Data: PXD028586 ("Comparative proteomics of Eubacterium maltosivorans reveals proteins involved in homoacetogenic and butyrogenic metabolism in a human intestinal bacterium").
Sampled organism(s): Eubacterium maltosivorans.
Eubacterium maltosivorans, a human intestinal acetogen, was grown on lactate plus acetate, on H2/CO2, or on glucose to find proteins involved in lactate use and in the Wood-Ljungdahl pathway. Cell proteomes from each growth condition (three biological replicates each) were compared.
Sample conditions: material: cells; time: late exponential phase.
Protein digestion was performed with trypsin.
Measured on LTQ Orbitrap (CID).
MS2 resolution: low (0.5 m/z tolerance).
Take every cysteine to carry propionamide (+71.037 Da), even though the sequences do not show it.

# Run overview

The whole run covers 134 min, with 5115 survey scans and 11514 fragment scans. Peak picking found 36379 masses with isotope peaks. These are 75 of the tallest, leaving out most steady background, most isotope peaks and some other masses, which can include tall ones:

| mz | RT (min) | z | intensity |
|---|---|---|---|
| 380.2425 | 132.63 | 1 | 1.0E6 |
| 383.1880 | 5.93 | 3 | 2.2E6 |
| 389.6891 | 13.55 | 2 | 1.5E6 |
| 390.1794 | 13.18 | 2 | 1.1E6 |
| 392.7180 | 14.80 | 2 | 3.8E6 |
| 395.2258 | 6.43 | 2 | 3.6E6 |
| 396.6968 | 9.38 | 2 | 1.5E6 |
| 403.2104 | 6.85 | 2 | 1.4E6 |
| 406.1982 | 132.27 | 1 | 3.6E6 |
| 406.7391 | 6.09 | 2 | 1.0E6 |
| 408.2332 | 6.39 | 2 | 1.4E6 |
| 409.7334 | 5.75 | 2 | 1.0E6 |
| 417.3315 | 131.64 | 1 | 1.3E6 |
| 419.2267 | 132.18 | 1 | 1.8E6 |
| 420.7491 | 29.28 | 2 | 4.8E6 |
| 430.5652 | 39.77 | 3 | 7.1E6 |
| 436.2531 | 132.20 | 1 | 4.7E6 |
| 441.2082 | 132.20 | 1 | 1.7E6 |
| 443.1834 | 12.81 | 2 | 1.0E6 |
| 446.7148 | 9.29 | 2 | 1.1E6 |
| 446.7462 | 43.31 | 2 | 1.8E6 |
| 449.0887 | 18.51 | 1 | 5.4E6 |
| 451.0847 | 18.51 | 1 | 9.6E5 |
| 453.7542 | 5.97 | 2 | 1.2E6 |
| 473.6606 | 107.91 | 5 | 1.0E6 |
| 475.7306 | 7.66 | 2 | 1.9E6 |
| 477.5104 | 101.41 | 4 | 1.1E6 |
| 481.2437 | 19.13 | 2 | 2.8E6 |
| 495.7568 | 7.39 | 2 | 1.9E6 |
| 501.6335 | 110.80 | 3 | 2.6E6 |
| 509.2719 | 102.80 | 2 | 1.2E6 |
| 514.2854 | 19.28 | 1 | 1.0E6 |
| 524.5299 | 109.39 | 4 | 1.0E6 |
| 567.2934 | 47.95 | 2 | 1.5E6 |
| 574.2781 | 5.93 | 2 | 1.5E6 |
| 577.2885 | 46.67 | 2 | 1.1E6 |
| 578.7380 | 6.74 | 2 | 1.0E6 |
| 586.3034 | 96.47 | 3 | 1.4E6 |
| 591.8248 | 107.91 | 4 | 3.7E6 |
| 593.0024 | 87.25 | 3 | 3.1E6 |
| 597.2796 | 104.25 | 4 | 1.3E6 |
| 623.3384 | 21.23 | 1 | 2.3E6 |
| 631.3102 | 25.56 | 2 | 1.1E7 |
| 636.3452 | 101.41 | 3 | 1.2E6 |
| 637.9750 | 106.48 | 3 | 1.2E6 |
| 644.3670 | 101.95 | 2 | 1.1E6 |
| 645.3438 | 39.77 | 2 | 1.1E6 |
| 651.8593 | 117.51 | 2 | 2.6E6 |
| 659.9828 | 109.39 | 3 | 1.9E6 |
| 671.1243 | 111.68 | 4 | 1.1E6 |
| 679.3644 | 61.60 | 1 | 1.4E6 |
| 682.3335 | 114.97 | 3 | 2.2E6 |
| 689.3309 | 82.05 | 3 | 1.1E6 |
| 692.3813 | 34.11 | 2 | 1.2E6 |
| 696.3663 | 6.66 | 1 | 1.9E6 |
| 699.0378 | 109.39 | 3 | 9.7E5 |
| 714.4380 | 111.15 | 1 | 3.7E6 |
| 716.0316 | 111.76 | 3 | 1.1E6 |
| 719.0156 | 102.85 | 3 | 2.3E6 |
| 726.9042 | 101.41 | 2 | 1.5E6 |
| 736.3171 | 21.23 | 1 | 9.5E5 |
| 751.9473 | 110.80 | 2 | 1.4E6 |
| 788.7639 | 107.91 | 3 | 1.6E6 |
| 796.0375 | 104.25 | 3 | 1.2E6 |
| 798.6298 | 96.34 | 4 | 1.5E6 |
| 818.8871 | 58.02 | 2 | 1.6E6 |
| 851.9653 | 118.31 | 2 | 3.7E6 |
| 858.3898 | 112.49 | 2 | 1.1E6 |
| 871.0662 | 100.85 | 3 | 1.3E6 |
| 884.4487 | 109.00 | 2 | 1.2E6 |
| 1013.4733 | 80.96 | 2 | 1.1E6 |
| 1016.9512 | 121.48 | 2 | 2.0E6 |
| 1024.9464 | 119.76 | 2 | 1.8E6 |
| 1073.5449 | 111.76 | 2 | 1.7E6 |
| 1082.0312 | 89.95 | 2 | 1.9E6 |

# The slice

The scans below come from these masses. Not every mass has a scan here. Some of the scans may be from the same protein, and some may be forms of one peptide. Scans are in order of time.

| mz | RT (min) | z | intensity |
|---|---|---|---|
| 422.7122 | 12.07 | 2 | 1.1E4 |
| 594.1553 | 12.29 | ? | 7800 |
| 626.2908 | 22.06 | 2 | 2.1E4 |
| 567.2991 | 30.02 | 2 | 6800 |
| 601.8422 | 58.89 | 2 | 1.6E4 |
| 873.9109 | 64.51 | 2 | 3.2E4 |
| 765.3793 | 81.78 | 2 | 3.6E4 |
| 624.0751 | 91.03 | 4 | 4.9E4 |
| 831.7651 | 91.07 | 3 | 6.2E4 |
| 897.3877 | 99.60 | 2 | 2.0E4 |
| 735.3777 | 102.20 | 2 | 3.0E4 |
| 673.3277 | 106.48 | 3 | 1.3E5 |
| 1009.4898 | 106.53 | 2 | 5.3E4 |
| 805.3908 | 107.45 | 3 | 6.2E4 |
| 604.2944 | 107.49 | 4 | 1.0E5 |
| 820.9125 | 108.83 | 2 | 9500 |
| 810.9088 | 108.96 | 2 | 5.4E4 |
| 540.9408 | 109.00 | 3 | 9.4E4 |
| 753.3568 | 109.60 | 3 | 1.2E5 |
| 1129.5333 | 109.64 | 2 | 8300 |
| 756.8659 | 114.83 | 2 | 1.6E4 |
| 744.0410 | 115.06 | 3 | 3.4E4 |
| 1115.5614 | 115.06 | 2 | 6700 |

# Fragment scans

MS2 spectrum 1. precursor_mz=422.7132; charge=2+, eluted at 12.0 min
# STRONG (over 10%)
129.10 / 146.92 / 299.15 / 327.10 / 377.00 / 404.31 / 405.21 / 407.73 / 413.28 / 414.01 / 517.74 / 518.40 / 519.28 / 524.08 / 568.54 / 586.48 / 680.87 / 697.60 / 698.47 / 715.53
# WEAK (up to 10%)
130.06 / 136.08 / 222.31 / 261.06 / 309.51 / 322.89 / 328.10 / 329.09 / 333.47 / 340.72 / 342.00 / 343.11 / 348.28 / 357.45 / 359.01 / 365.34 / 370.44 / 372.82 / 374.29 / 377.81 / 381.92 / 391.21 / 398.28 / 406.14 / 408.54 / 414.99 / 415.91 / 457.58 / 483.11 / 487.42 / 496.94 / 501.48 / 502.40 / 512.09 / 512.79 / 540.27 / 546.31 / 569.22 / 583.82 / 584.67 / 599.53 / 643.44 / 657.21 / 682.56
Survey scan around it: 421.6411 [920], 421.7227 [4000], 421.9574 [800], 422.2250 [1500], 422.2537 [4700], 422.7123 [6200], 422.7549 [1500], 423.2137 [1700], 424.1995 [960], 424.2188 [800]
Peak annotations:
y1 146.92
y4 404.31
y5 518.40
b2 327.10
b4 512.09
y1-H2O 129.10
a2 299.15
a3 413.28
precursor-H2O++ 414.01
y5 13C 519.28
Top candidate: YYNASVK
Probability correct: 85%
Other contenders: another sequence or form (confidence 15%)
Source protein: LemA family protein (CPZ25_016500, A0A4P9CB78)

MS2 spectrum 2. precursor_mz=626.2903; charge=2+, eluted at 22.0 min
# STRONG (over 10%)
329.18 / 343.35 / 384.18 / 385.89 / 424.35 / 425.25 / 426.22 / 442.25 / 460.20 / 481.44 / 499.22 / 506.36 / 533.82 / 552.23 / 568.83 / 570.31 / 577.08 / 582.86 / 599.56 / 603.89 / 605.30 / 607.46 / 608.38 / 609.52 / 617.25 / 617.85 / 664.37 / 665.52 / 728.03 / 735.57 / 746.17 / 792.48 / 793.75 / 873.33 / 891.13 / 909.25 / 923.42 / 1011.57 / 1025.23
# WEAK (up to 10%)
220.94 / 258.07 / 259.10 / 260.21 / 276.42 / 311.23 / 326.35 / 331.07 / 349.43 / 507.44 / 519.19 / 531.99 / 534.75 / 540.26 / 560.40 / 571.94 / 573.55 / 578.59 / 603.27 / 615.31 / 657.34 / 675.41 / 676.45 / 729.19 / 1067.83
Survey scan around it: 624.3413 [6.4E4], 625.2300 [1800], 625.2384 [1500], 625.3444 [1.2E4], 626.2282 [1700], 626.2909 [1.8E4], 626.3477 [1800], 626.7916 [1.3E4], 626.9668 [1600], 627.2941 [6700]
Peak annotations:
y3 343.35
y4 506.36
y6 664.37
y7 735.57
y8 792.48
y9 923.42
y12++ 582.86
b4 329.18
b5 460.20
b8 675.41
b9 746.17
b10 909.25
y3-NH3 326.35
b4-H2O 311.23
b5-H2O 442.25
b6-H2O 499.22
b7-H2O 570.31
b8-H2O 657.34
precursor-H2O++ 617.25
y4 13C 507.44
y6 13C 665.52
Top candidate: SPGSMGASAYPAR
Probability correct: 99%
Source protein: Large ribosomal subunit protein uL3 (rplC, A0A4P9C888)

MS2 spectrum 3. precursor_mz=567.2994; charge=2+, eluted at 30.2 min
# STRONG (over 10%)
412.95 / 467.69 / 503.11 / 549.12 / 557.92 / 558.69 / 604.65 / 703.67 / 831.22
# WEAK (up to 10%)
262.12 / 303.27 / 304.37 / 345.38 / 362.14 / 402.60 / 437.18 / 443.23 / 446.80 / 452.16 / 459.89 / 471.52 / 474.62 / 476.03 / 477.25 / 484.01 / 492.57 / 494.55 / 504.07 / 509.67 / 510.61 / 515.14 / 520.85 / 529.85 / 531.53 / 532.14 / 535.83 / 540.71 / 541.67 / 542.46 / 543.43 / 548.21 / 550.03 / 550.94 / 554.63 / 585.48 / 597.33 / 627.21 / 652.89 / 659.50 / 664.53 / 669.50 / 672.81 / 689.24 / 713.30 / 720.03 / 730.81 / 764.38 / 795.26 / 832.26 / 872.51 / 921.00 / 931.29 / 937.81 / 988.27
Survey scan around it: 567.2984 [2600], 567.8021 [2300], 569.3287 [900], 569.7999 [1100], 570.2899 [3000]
Peak annotations:
y2 303.27
y5 703.67
y7++ 452.16
y8++ 503.11
b7 831.22
precursor-H2O++ 558.69
b7 13C 832.26
Top candidate: ETTVVWDRK
Probability correct: 55%
Other contenders: another sequence or form (confidence 45%)
Source protein: Glycerol kinase (glpK, A0A4P9C9B7), if the peptide is right

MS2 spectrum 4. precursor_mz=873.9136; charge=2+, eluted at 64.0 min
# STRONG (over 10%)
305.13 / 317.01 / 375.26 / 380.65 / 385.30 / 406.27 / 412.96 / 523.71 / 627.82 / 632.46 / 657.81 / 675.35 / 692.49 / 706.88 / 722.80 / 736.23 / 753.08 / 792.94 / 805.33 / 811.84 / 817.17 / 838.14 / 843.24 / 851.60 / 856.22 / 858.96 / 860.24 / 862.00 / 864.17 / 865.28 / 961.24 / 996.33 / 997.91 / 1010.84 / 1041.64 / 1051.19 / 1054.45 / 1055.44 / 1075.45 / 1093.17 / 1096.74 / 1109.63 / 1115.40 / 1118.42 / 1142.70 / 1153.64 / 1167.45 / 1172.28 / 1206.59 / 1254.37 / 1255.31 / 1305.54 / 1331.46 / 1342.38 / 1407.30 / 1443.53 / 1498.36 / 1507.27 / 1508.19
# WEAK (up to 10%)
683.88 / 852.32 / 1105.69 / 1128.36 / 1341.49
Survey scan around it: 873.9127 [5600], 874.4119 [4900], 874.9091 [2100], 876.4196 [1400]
Peak annotations:
y3 305.13
y4 406.27
y10 1054.45
y11 1167.45
y12 1254.37
y12++ 627.82
y13++ 692.49
b9 1041.64
b10 1128.36
b12 1341.49
y8-NH3 852.32
b6-H2O 675.35
b8-H2O 860.24
y10 13C 1055.44
y12 13C 1255.31
Top candidate: FTDESLGQYSNVTTGK
Probability correct: 99%
Source protein: CTP synthase (pyrG, A0A4P9CAG8)

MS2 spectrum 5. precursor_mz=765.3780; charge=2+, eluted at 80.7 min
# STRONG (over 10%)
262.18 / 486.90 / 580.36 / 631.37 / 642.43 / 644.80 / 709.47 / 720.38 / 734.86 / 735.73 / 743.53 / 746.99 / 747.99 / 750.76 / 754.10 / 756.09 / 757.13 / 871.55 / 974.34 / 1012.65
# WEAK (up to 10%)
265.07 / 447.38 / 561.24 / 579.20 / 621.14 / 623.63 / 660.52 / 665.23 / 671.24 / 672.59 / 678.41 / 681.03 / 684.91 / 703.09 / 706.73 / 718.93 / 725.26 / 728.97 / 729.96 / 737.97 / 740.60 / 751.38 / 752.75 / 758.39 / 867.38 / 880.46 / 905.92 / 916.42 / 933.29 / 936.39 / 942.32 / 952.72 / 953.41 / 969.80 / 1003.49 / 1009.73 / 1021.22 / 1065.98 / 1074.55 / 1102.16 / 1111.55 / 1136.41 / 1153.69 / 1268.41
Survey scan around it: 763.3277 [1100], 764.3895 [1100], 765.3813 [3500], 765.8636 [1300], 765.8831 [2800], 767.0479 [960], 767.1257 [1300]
Peak annotations:
y2 262.18
y4 447.38
y8 933.29
y11++ 644.80
y8-NH3 916.42
b5-H2O 579.20
b5-NH3 580.36
b6-NH3 709.47
b8-NH3 953.41
b10-H2O 1136.41
precursor-H2O++ 756.09
Top candidate: QLQNIEEDIANSR
Probability correct: 90%
Source protein: LemA family protein (CPZ25_016500, A0A4P9CB78)

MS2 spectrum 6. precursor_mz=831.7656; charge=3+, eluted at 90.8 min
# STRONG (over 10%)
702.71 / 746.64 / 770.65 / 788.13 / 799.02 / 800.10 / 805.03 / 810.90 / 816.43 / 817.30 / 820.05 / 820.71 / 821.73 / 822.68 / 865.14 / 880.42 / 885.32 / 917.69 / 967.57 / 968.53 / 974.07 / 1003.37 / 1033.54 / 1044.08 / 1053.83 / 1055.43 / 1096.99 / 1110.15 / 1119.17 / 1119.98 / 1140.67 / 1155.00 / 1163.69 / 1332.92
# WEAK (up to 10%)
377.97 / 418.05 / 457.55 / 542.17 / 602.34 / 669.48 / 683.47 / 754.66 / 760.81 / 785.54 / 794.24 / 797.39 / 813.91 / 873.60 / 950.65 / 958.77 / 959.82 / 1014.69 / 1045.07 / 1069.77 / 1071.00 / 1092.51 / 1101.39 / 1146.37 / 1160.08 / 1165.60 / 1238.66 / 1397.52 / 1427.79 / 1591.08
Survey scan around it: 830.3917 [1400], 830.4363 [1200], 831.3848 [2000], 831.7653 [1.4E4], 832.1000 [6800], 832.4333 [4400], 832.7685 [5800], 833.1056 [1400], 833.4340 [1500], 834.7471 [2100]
Peak annotations:
y4 418.05
y10 1033.54
y16++ 873.60
y18++ 967.57
y19++ 1003.37
y19+++ 669.48
y20++ 1053.83
y21++ 1119.17
y21+++ 746.64
y22++ 1155.00
y21-H2O++ 1110.15
b6-H2O 542.17
y8 or y15++ 817.30
Top candidate: NAAMTATSIDDKLKSENALTGTLK
Probability correct: 90%
Source protein: LemA family protein (CPZ25_016500, A0A4P9CB78)

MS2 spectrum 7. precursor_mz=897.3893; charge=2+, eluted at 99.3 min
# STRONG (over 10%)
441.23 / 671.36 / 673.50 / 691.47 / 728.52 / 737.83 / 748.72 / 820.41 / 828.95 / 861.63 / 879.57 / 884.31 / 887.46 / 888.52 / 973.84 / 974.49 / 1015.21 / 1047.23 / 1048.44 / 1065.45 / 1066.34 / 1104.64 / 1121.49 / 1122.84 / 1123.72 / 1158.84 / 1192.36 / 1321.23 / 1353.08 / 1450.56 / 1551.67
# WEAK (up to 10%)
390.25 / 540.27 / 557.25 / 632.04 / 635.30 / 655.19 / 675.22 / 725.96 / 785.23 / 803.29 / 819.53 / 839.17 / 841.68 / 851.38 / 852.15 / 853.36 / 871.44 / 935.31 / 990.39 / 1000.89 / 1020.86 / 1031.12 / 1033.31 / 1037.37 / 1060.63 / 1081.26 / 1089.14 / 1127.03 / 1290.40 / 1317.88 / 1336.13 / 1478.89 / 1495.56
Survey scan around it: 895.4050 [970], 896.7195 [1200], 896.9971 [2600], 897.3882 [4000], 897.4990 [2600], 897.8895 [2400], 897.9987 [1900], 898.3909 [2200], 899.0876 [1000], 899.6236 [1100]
Peak annotations:
y3 441.23
y4 540.27
y7 887.46
y8 974.49
y9 1121.49
y10 1192.36
y12 1450.56
y12++ 725.96
y13 1551.67
b6 673.50
b7 820.41
b7-NH3 803.29
b9-H2O 990.39
Top candidate: NQTEEAFSTMDVYMK
Probability correct: 98%
Source protein: LemA family protein (CPZ25_016500, A0A4P9CB78)

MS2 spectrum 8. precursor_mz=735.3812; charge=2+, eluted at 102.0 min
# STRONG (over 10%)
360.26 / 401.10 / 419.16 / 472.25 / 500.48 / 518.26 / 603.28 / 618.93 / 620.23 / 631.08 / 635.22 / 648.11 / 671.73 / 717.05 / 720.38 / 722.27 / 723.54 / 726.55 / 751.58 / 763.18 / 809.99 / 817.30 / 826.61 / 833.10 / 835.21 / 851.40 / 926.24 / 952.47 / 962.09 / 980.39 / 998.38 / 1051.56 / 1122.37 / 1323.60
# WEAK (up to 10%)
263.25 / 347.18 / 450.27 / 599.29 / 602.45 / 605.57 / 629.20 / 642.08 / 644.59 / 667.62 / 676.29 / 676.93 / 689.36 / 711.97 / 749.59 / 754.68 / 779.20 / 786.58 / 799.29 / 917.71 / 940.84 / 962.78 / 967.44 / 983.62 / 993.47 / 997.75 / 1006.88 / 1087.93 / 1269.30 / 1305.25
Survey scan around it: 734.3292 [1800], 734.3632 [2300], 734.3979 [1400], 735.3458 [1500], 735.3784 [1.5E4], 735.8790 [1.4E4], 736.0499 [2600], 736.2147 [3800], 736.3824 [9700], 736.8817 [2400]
Peak annotations:
y4 472.25
y5 635.22
y6 722.27
y7 851.40
y8 952.47
y9 1051.56
y10 1122.37
b4 419.16
b5 518.26
b8 835.21
b9 998.38
b12 1323.60
b4-H2O 401.10
b8-H2O 817.30
b9-H2O 980.39
a7 720.38
precursor-H2O++ 726.55
Top candidate: SLFAVTESYPDLK
Probability correct: 99%
Source protein: LemA family protein (CPZ25_016500, A0A4P9CB78)

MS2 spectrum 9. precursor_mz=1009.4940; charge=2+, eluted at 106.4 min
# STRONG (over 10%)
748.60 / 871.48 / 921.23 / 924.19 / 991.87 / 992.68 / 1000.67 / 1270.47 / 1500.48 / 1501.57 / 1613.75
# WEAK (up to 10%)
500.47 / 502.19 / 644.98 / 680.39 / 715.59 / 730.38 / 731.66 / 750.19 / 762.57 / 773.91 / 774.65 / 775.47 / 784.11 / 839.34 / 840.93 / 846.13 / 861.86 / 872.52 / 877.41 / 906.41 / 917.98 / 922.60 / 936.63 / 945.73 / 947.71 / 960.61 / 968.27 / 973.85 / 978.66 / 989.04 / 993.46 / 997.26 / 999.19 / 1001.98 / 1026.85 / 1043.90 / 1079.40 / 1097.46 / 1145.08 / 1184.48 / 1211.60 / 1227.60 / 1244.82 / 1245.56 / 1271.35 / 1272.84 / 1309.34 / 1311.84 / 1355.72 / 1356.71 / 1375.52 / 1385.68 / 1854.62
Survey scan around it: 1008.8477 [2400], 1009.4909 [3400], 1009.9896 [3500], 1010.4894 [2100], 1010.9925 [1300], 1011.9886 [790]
Peak annotations:
y8 921.23
y11 1270.47
y12 1385.68
y13 1500.48
y14 1613.75
y15++ 871.48
b6 748.60
b9 1097.46
b10 1244.82
b4-H2O 500.47
b6-H2O 730.38
b9-H2O 1079.40
b10-NH3 1227.60
b11-H2O 1355.72
b11-NH3 1356.71
precursor-H2O++ 1000.67
y11 13C 1271.35
y13 13C 1501.57
Top candidate: EFKLDDYDAFETGQVIK
Probability correct: 99%
Source protein: Large ribosomal subunit protein uL3 (rplC, A0A4P9C888)

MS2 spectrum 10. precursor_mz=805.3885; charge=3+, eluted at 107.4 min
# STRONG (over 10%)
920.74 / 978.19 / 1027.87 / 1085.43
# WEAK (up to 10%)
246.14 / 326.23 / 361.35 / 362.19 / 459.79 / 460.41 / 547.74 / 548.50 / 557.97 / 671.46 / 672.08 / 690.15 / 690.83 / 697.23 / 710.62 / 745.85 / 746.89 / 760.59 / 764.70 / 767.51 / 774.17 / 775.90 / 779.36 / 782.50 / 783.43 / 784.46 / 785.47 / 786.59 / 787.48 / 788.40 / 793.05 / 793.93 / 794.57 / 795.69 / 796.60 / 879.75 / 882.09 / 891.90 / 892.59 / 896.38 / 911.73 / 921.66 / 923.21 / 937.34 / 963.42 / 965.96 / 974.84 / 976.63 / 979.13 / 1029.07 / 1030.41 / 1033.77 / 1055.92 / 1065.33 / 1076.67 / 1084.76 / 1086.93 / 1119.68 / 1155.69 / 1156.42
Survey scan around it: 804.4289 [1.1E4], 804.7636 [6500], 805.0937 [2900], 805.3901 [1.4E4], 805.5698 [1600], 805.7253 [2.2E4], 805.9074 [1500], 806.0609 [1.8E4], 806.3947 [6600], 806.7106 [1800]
Peak annotations:
y13++ 745.85
y16++ 920.74
y17++ 978.19
y18++ 1027.87
y19++ 1085.43
y20+++ 767.51
b2 246.14
a8 896.38
Top candidate: NMDVDGYEAIQLAYGDVKEKR
Probability correct: 99%
Source protein: Large ribosomal subunit protein uL3 (rplC, A0A4P9C888)

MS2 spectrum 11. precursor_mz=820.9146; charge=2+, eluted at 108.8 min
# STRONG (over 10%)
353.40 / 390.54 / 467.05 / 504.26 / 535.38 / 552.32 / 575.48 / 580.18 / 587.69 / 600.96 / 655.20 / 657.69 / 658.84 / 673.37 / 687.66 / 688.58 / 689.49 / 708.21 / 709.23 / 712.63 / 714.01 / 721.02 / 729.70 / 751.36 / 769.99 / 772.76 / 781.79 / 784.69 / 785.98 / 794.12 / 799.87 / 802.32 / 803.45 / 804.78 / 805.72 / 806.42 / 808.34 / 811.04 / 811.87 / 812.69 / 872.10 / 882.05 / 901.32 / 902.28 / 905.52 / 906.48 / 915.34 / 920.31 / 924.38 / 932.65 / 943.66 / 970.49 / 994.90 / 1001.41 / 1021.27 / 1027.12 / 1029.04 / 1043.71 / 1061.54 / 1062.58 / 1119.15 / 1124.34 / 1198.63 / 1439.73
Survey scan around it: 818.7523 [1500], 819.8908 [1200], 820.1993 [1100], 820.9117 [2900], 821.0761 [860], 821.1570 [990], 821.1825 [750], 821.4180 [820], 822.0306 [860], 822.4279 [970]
Peak annotations:
y3 390.54
y4 504.26
y5 575.48
y6 688.58
y7 803.45
y8 932.65
y9 1061.54
b3 353.40
b5 580.18
a5 552.32
y8++ or b4 467.05
precursor-H2O++ 811.87
y6 13C 689.49
y9 13C 1062.58
Top candidate: (pyro)-QLQNIEEDIANSRK
Probability correct: 99%
Source protein: LemA family protein (CPZ25_016500, A0A4P9CB78)

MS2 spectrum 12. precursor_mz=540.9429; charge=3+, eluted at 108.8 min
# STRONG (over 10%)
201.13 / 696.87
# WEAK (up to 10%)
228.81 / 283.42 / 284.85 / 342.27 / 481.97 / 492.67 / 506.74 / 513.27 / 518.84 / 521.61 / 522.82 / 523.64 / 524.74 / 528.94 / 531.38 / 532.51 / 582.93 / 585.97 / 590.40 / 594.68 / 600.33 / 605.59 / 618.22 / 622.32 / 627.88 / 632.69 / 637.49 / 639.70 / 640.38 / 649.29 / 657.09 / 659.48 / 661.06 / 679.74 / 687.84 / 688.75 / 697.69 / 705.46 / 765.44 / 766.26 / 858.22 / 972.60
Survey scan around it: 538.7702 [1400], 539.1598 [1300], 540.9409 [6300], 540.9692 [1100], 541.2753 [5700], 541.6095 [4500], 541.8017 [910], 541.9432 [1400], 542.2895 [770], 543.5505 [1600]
Peak annotations:
y7 705.46
y11++ 582.93
y12++ 640.38
y13++ 696.87
b6 659.48
y13-H2O++ 687.84
a2 201.13
Top candidate: DILDAMEKDSGVSLK
Probability correct: 99%
Source protein: Glycerol kinase (glpK, A0A4P9C9B7)

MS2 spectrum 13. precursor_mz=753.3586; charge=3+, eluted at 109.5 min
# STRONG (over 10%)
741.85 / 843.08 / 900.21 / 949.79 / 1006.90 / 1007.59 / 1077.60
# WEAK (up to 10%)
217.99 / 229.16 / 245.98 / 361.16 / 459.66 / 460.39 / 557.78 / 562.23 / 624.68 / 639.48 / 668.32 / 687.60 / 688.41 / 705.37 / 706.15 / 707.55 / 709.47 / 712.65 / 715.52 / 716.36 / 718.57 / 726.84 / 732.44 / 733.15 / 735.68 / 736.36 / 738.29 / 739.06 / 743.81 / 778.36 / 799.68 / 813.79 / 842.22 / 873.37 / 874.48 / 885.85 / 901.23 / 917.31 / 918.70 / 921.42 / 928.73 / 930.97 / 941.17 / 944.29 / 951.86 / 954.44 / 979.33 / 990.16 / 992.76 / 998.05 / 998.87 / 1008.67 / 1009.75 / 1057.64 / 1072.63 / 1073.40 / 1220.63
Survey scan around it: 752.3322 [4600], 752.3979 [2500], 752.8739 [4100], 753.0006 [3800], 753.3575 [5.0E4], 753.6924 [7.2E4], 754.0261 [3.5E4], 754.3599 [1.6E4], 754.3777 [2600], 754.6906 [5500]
Against scan 10, the neutral mass is about 156.09 Da lighter. Recurring here: scan 10's b2. Moved by the same mass, divided by the ion's charge: that scan's y17++ to 900.21 (y16++ here), y18++ to 949.79 (y17++ here), y19++ to 1006.90 (y18++ here), y20+++ to 715.52 (y19+++ here).
Peak annotations:
y13++ 732.44
y14++ 813.79
y16++ 900.21
y17++ 949.79
y18++ 1006.90
y19++ 1072.63
y19+++ 715.52
b2 245.98
b3 361.16
y18-H2O++ 998.05
Top candidate: NMDVDGYEAIQLAYGDVKEK
Probability correct: 90%
Source protein: Large ribosomal subunit protein uL3 (rplC, A0A4P9C888)

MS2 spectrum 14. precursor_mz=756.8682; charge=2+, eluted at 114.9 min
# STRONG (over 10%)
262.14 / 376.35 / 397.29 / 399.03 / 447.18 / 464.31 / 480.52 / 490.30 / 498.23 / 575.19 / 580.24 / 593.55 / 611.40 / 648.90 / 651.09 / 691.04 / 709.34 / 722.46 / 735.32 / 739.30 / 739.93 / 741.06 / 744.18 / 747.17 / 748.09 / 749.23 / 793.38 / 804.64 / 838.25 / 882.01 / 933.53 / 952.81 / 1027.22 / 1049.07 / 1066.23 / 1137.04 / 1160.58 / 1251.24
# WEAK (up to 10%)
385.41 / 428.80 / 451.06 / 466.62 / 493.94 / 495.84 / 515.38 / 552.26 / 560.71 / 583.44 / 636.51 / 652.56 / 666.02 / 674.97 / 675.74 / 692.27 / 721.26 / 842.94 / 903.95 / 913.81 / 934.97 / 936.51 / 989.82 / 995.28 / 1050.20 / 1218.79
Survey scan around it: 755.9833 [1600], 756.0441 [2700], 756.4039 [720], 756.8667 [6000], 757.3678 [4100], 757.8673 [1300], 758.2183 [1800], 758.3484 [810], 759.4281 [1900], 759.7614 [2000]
Against scan 5, this peptide measures about 17.02 Da lighter. The peaks in common include scan 5's y2, y4 and y8.
Peak annotations:
y2 262.14
y3 376.35
y4 447.18
y8 933.53
y10 1160.58
b5 580.24
b6 709.34
b7 838.25
b9 1066.23
a5 552.26
precursor-H2O++ 748.09
Top candidate: (pyro)-QLQNIEEDIANSR
Probability correct: 99%
Source protein: LemA family protein (CPZ25_016500, A0A4P9CB78)

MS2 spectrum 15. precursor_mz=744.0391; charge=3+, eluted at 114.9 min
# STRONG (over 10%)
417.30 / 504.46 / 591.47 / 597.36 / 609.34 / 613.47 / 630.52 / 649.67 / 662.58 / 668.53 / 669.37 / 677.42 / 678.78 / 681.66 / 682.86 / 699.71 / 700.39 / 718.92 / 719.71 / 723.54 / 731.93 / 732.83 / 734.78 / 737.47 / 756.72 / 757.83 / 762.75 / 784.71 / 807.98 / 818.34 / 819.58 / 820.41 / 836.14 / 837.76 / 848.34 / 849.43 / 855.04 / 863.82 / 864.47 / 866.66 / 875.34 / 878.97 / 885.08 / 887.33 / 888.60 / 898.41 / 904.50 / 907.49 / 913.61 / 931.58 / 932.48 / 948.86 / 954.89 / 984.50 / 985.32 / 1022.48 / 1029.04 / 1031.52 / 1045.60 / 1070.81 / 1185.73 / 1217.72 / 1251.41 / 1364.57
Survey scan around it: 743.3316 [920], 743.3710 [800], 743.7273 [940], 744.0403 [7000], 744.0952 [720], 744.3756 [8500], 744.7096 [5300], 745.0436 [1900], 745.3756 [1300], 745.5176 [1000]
Peak annotations:
y3 417.30
y4 504.46
y5 591.47
y6 662.58
y7 719.71
y8 866.66
y10 1070.81
y11 1185.73
y13++ 678.78
y18++ 984.50
b8 932.48
b9 1045.60
b11 1217.72
b11++ 609.34
b12++ 682.86
b13++ 756.72
b15++ 820.41
b17++ 907.49
b5-NH3 630.52
Top candidate: YVIDRIDGIDGFFGASSIER
Probability correct: 99%
Source protein: Phosphoenolpyruvate hydrolase family protein (CPZ25_011260, A0A4P9C8R2)

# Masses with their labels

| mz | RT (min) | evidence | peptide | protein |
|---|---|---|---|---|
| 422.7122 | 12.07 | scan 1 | YYNASVK | LemA family protein (A0A4P9CB78) |
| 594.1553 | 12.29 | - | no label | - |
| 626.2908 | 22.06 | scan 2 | SPGSMGASAYPAR | rplC |
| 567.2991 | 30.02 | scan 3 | ETTVVWDRK (uncertain) | glpK, if the peptide is right |
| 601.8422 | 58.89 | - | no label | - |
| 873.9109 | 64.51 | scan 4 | FTDESLGQYSNVTTGK | pyrG |
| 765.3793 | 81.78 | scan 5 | QLQNIEEDIANSR | LemA family protein (A0A4P9CB78) |
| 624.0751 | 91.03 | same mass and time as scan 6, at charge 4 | NAAMTATSIDDKLKSENALTGTLK | LemA family protein (A0A4P9CB78) |
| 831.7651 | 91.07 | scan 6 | NAAMTATSIDDKLKSENALTGTLK | LemA family protein (A0A4P9CB78) |
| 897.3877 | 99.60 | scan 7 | NQTEEAFSTMDVYMK | LemA family protein (A0A4P9CB78) |
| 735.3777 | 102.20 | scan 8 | SLFAVTESYPDLK | LemA family protein (A0A4P9CB78) |
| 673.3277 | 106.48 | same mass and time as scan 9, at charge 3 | EFKLDDYDAFETGQVIK | rplC |
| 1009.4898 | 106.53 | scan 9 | EFKLDDYDAFETGQVIK | rplC |
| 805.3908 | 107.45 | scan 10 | NMDVDGYEAIQLAYGDVKEKR | rplC |
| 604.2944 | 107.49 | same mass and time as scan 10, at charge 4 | NMDVDGYEAIQLAYGDVKEKR | rplC |
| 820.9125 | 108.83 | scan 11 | (pyro)-QLQNIEEDIANSRK | LemA family protein (A0A4P9CB78) |
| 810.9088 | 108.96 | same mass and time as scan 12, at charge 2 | DILDAMEKDSGVSLK | glpK |
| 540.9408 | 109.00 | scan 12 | DILDAMEKDSGVSLK | glpK |
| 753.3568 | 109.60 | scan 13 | NMDVDGYEAIQLAYGDVKEK | rplC |
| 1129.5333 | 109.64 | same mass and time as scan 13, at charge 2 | NMDVDGYEAIQLAYGDVKEK | rplC |
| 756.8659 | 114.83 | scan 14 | (pyro)-QLQNIEEDIANSR | LemA family protein (A0A4P9CB78) |
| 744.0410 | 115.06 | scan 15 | YVIDRIDGIDGFFGASSIER | Phosphoenolpyruvate hydrolase family protein (A0A4P9C8R2) |
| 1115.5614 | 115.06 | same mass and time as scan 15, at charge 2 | YVIDRIDGIDGFFGASSIER | Phosphoenolpyruvate hydrolase family protein (A0A4P9C8R2) |

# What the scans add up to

- Scans 1, 5, 6, 7, 8, 11 and 14: 6 peptides of LemA family protein (CPZ25_016500, A0A4P9CB78). These scans cover residues 30-44, 76-112 and 123-143 of its 184 residues.
- Scans 2, 9, 10 and 13: 4 peptides of Large ribosomal subunit protein uL3 (rplC, A0A4P9C888). These scans cover residues 40-60, 82-98 and 142-154 of its 209 residues.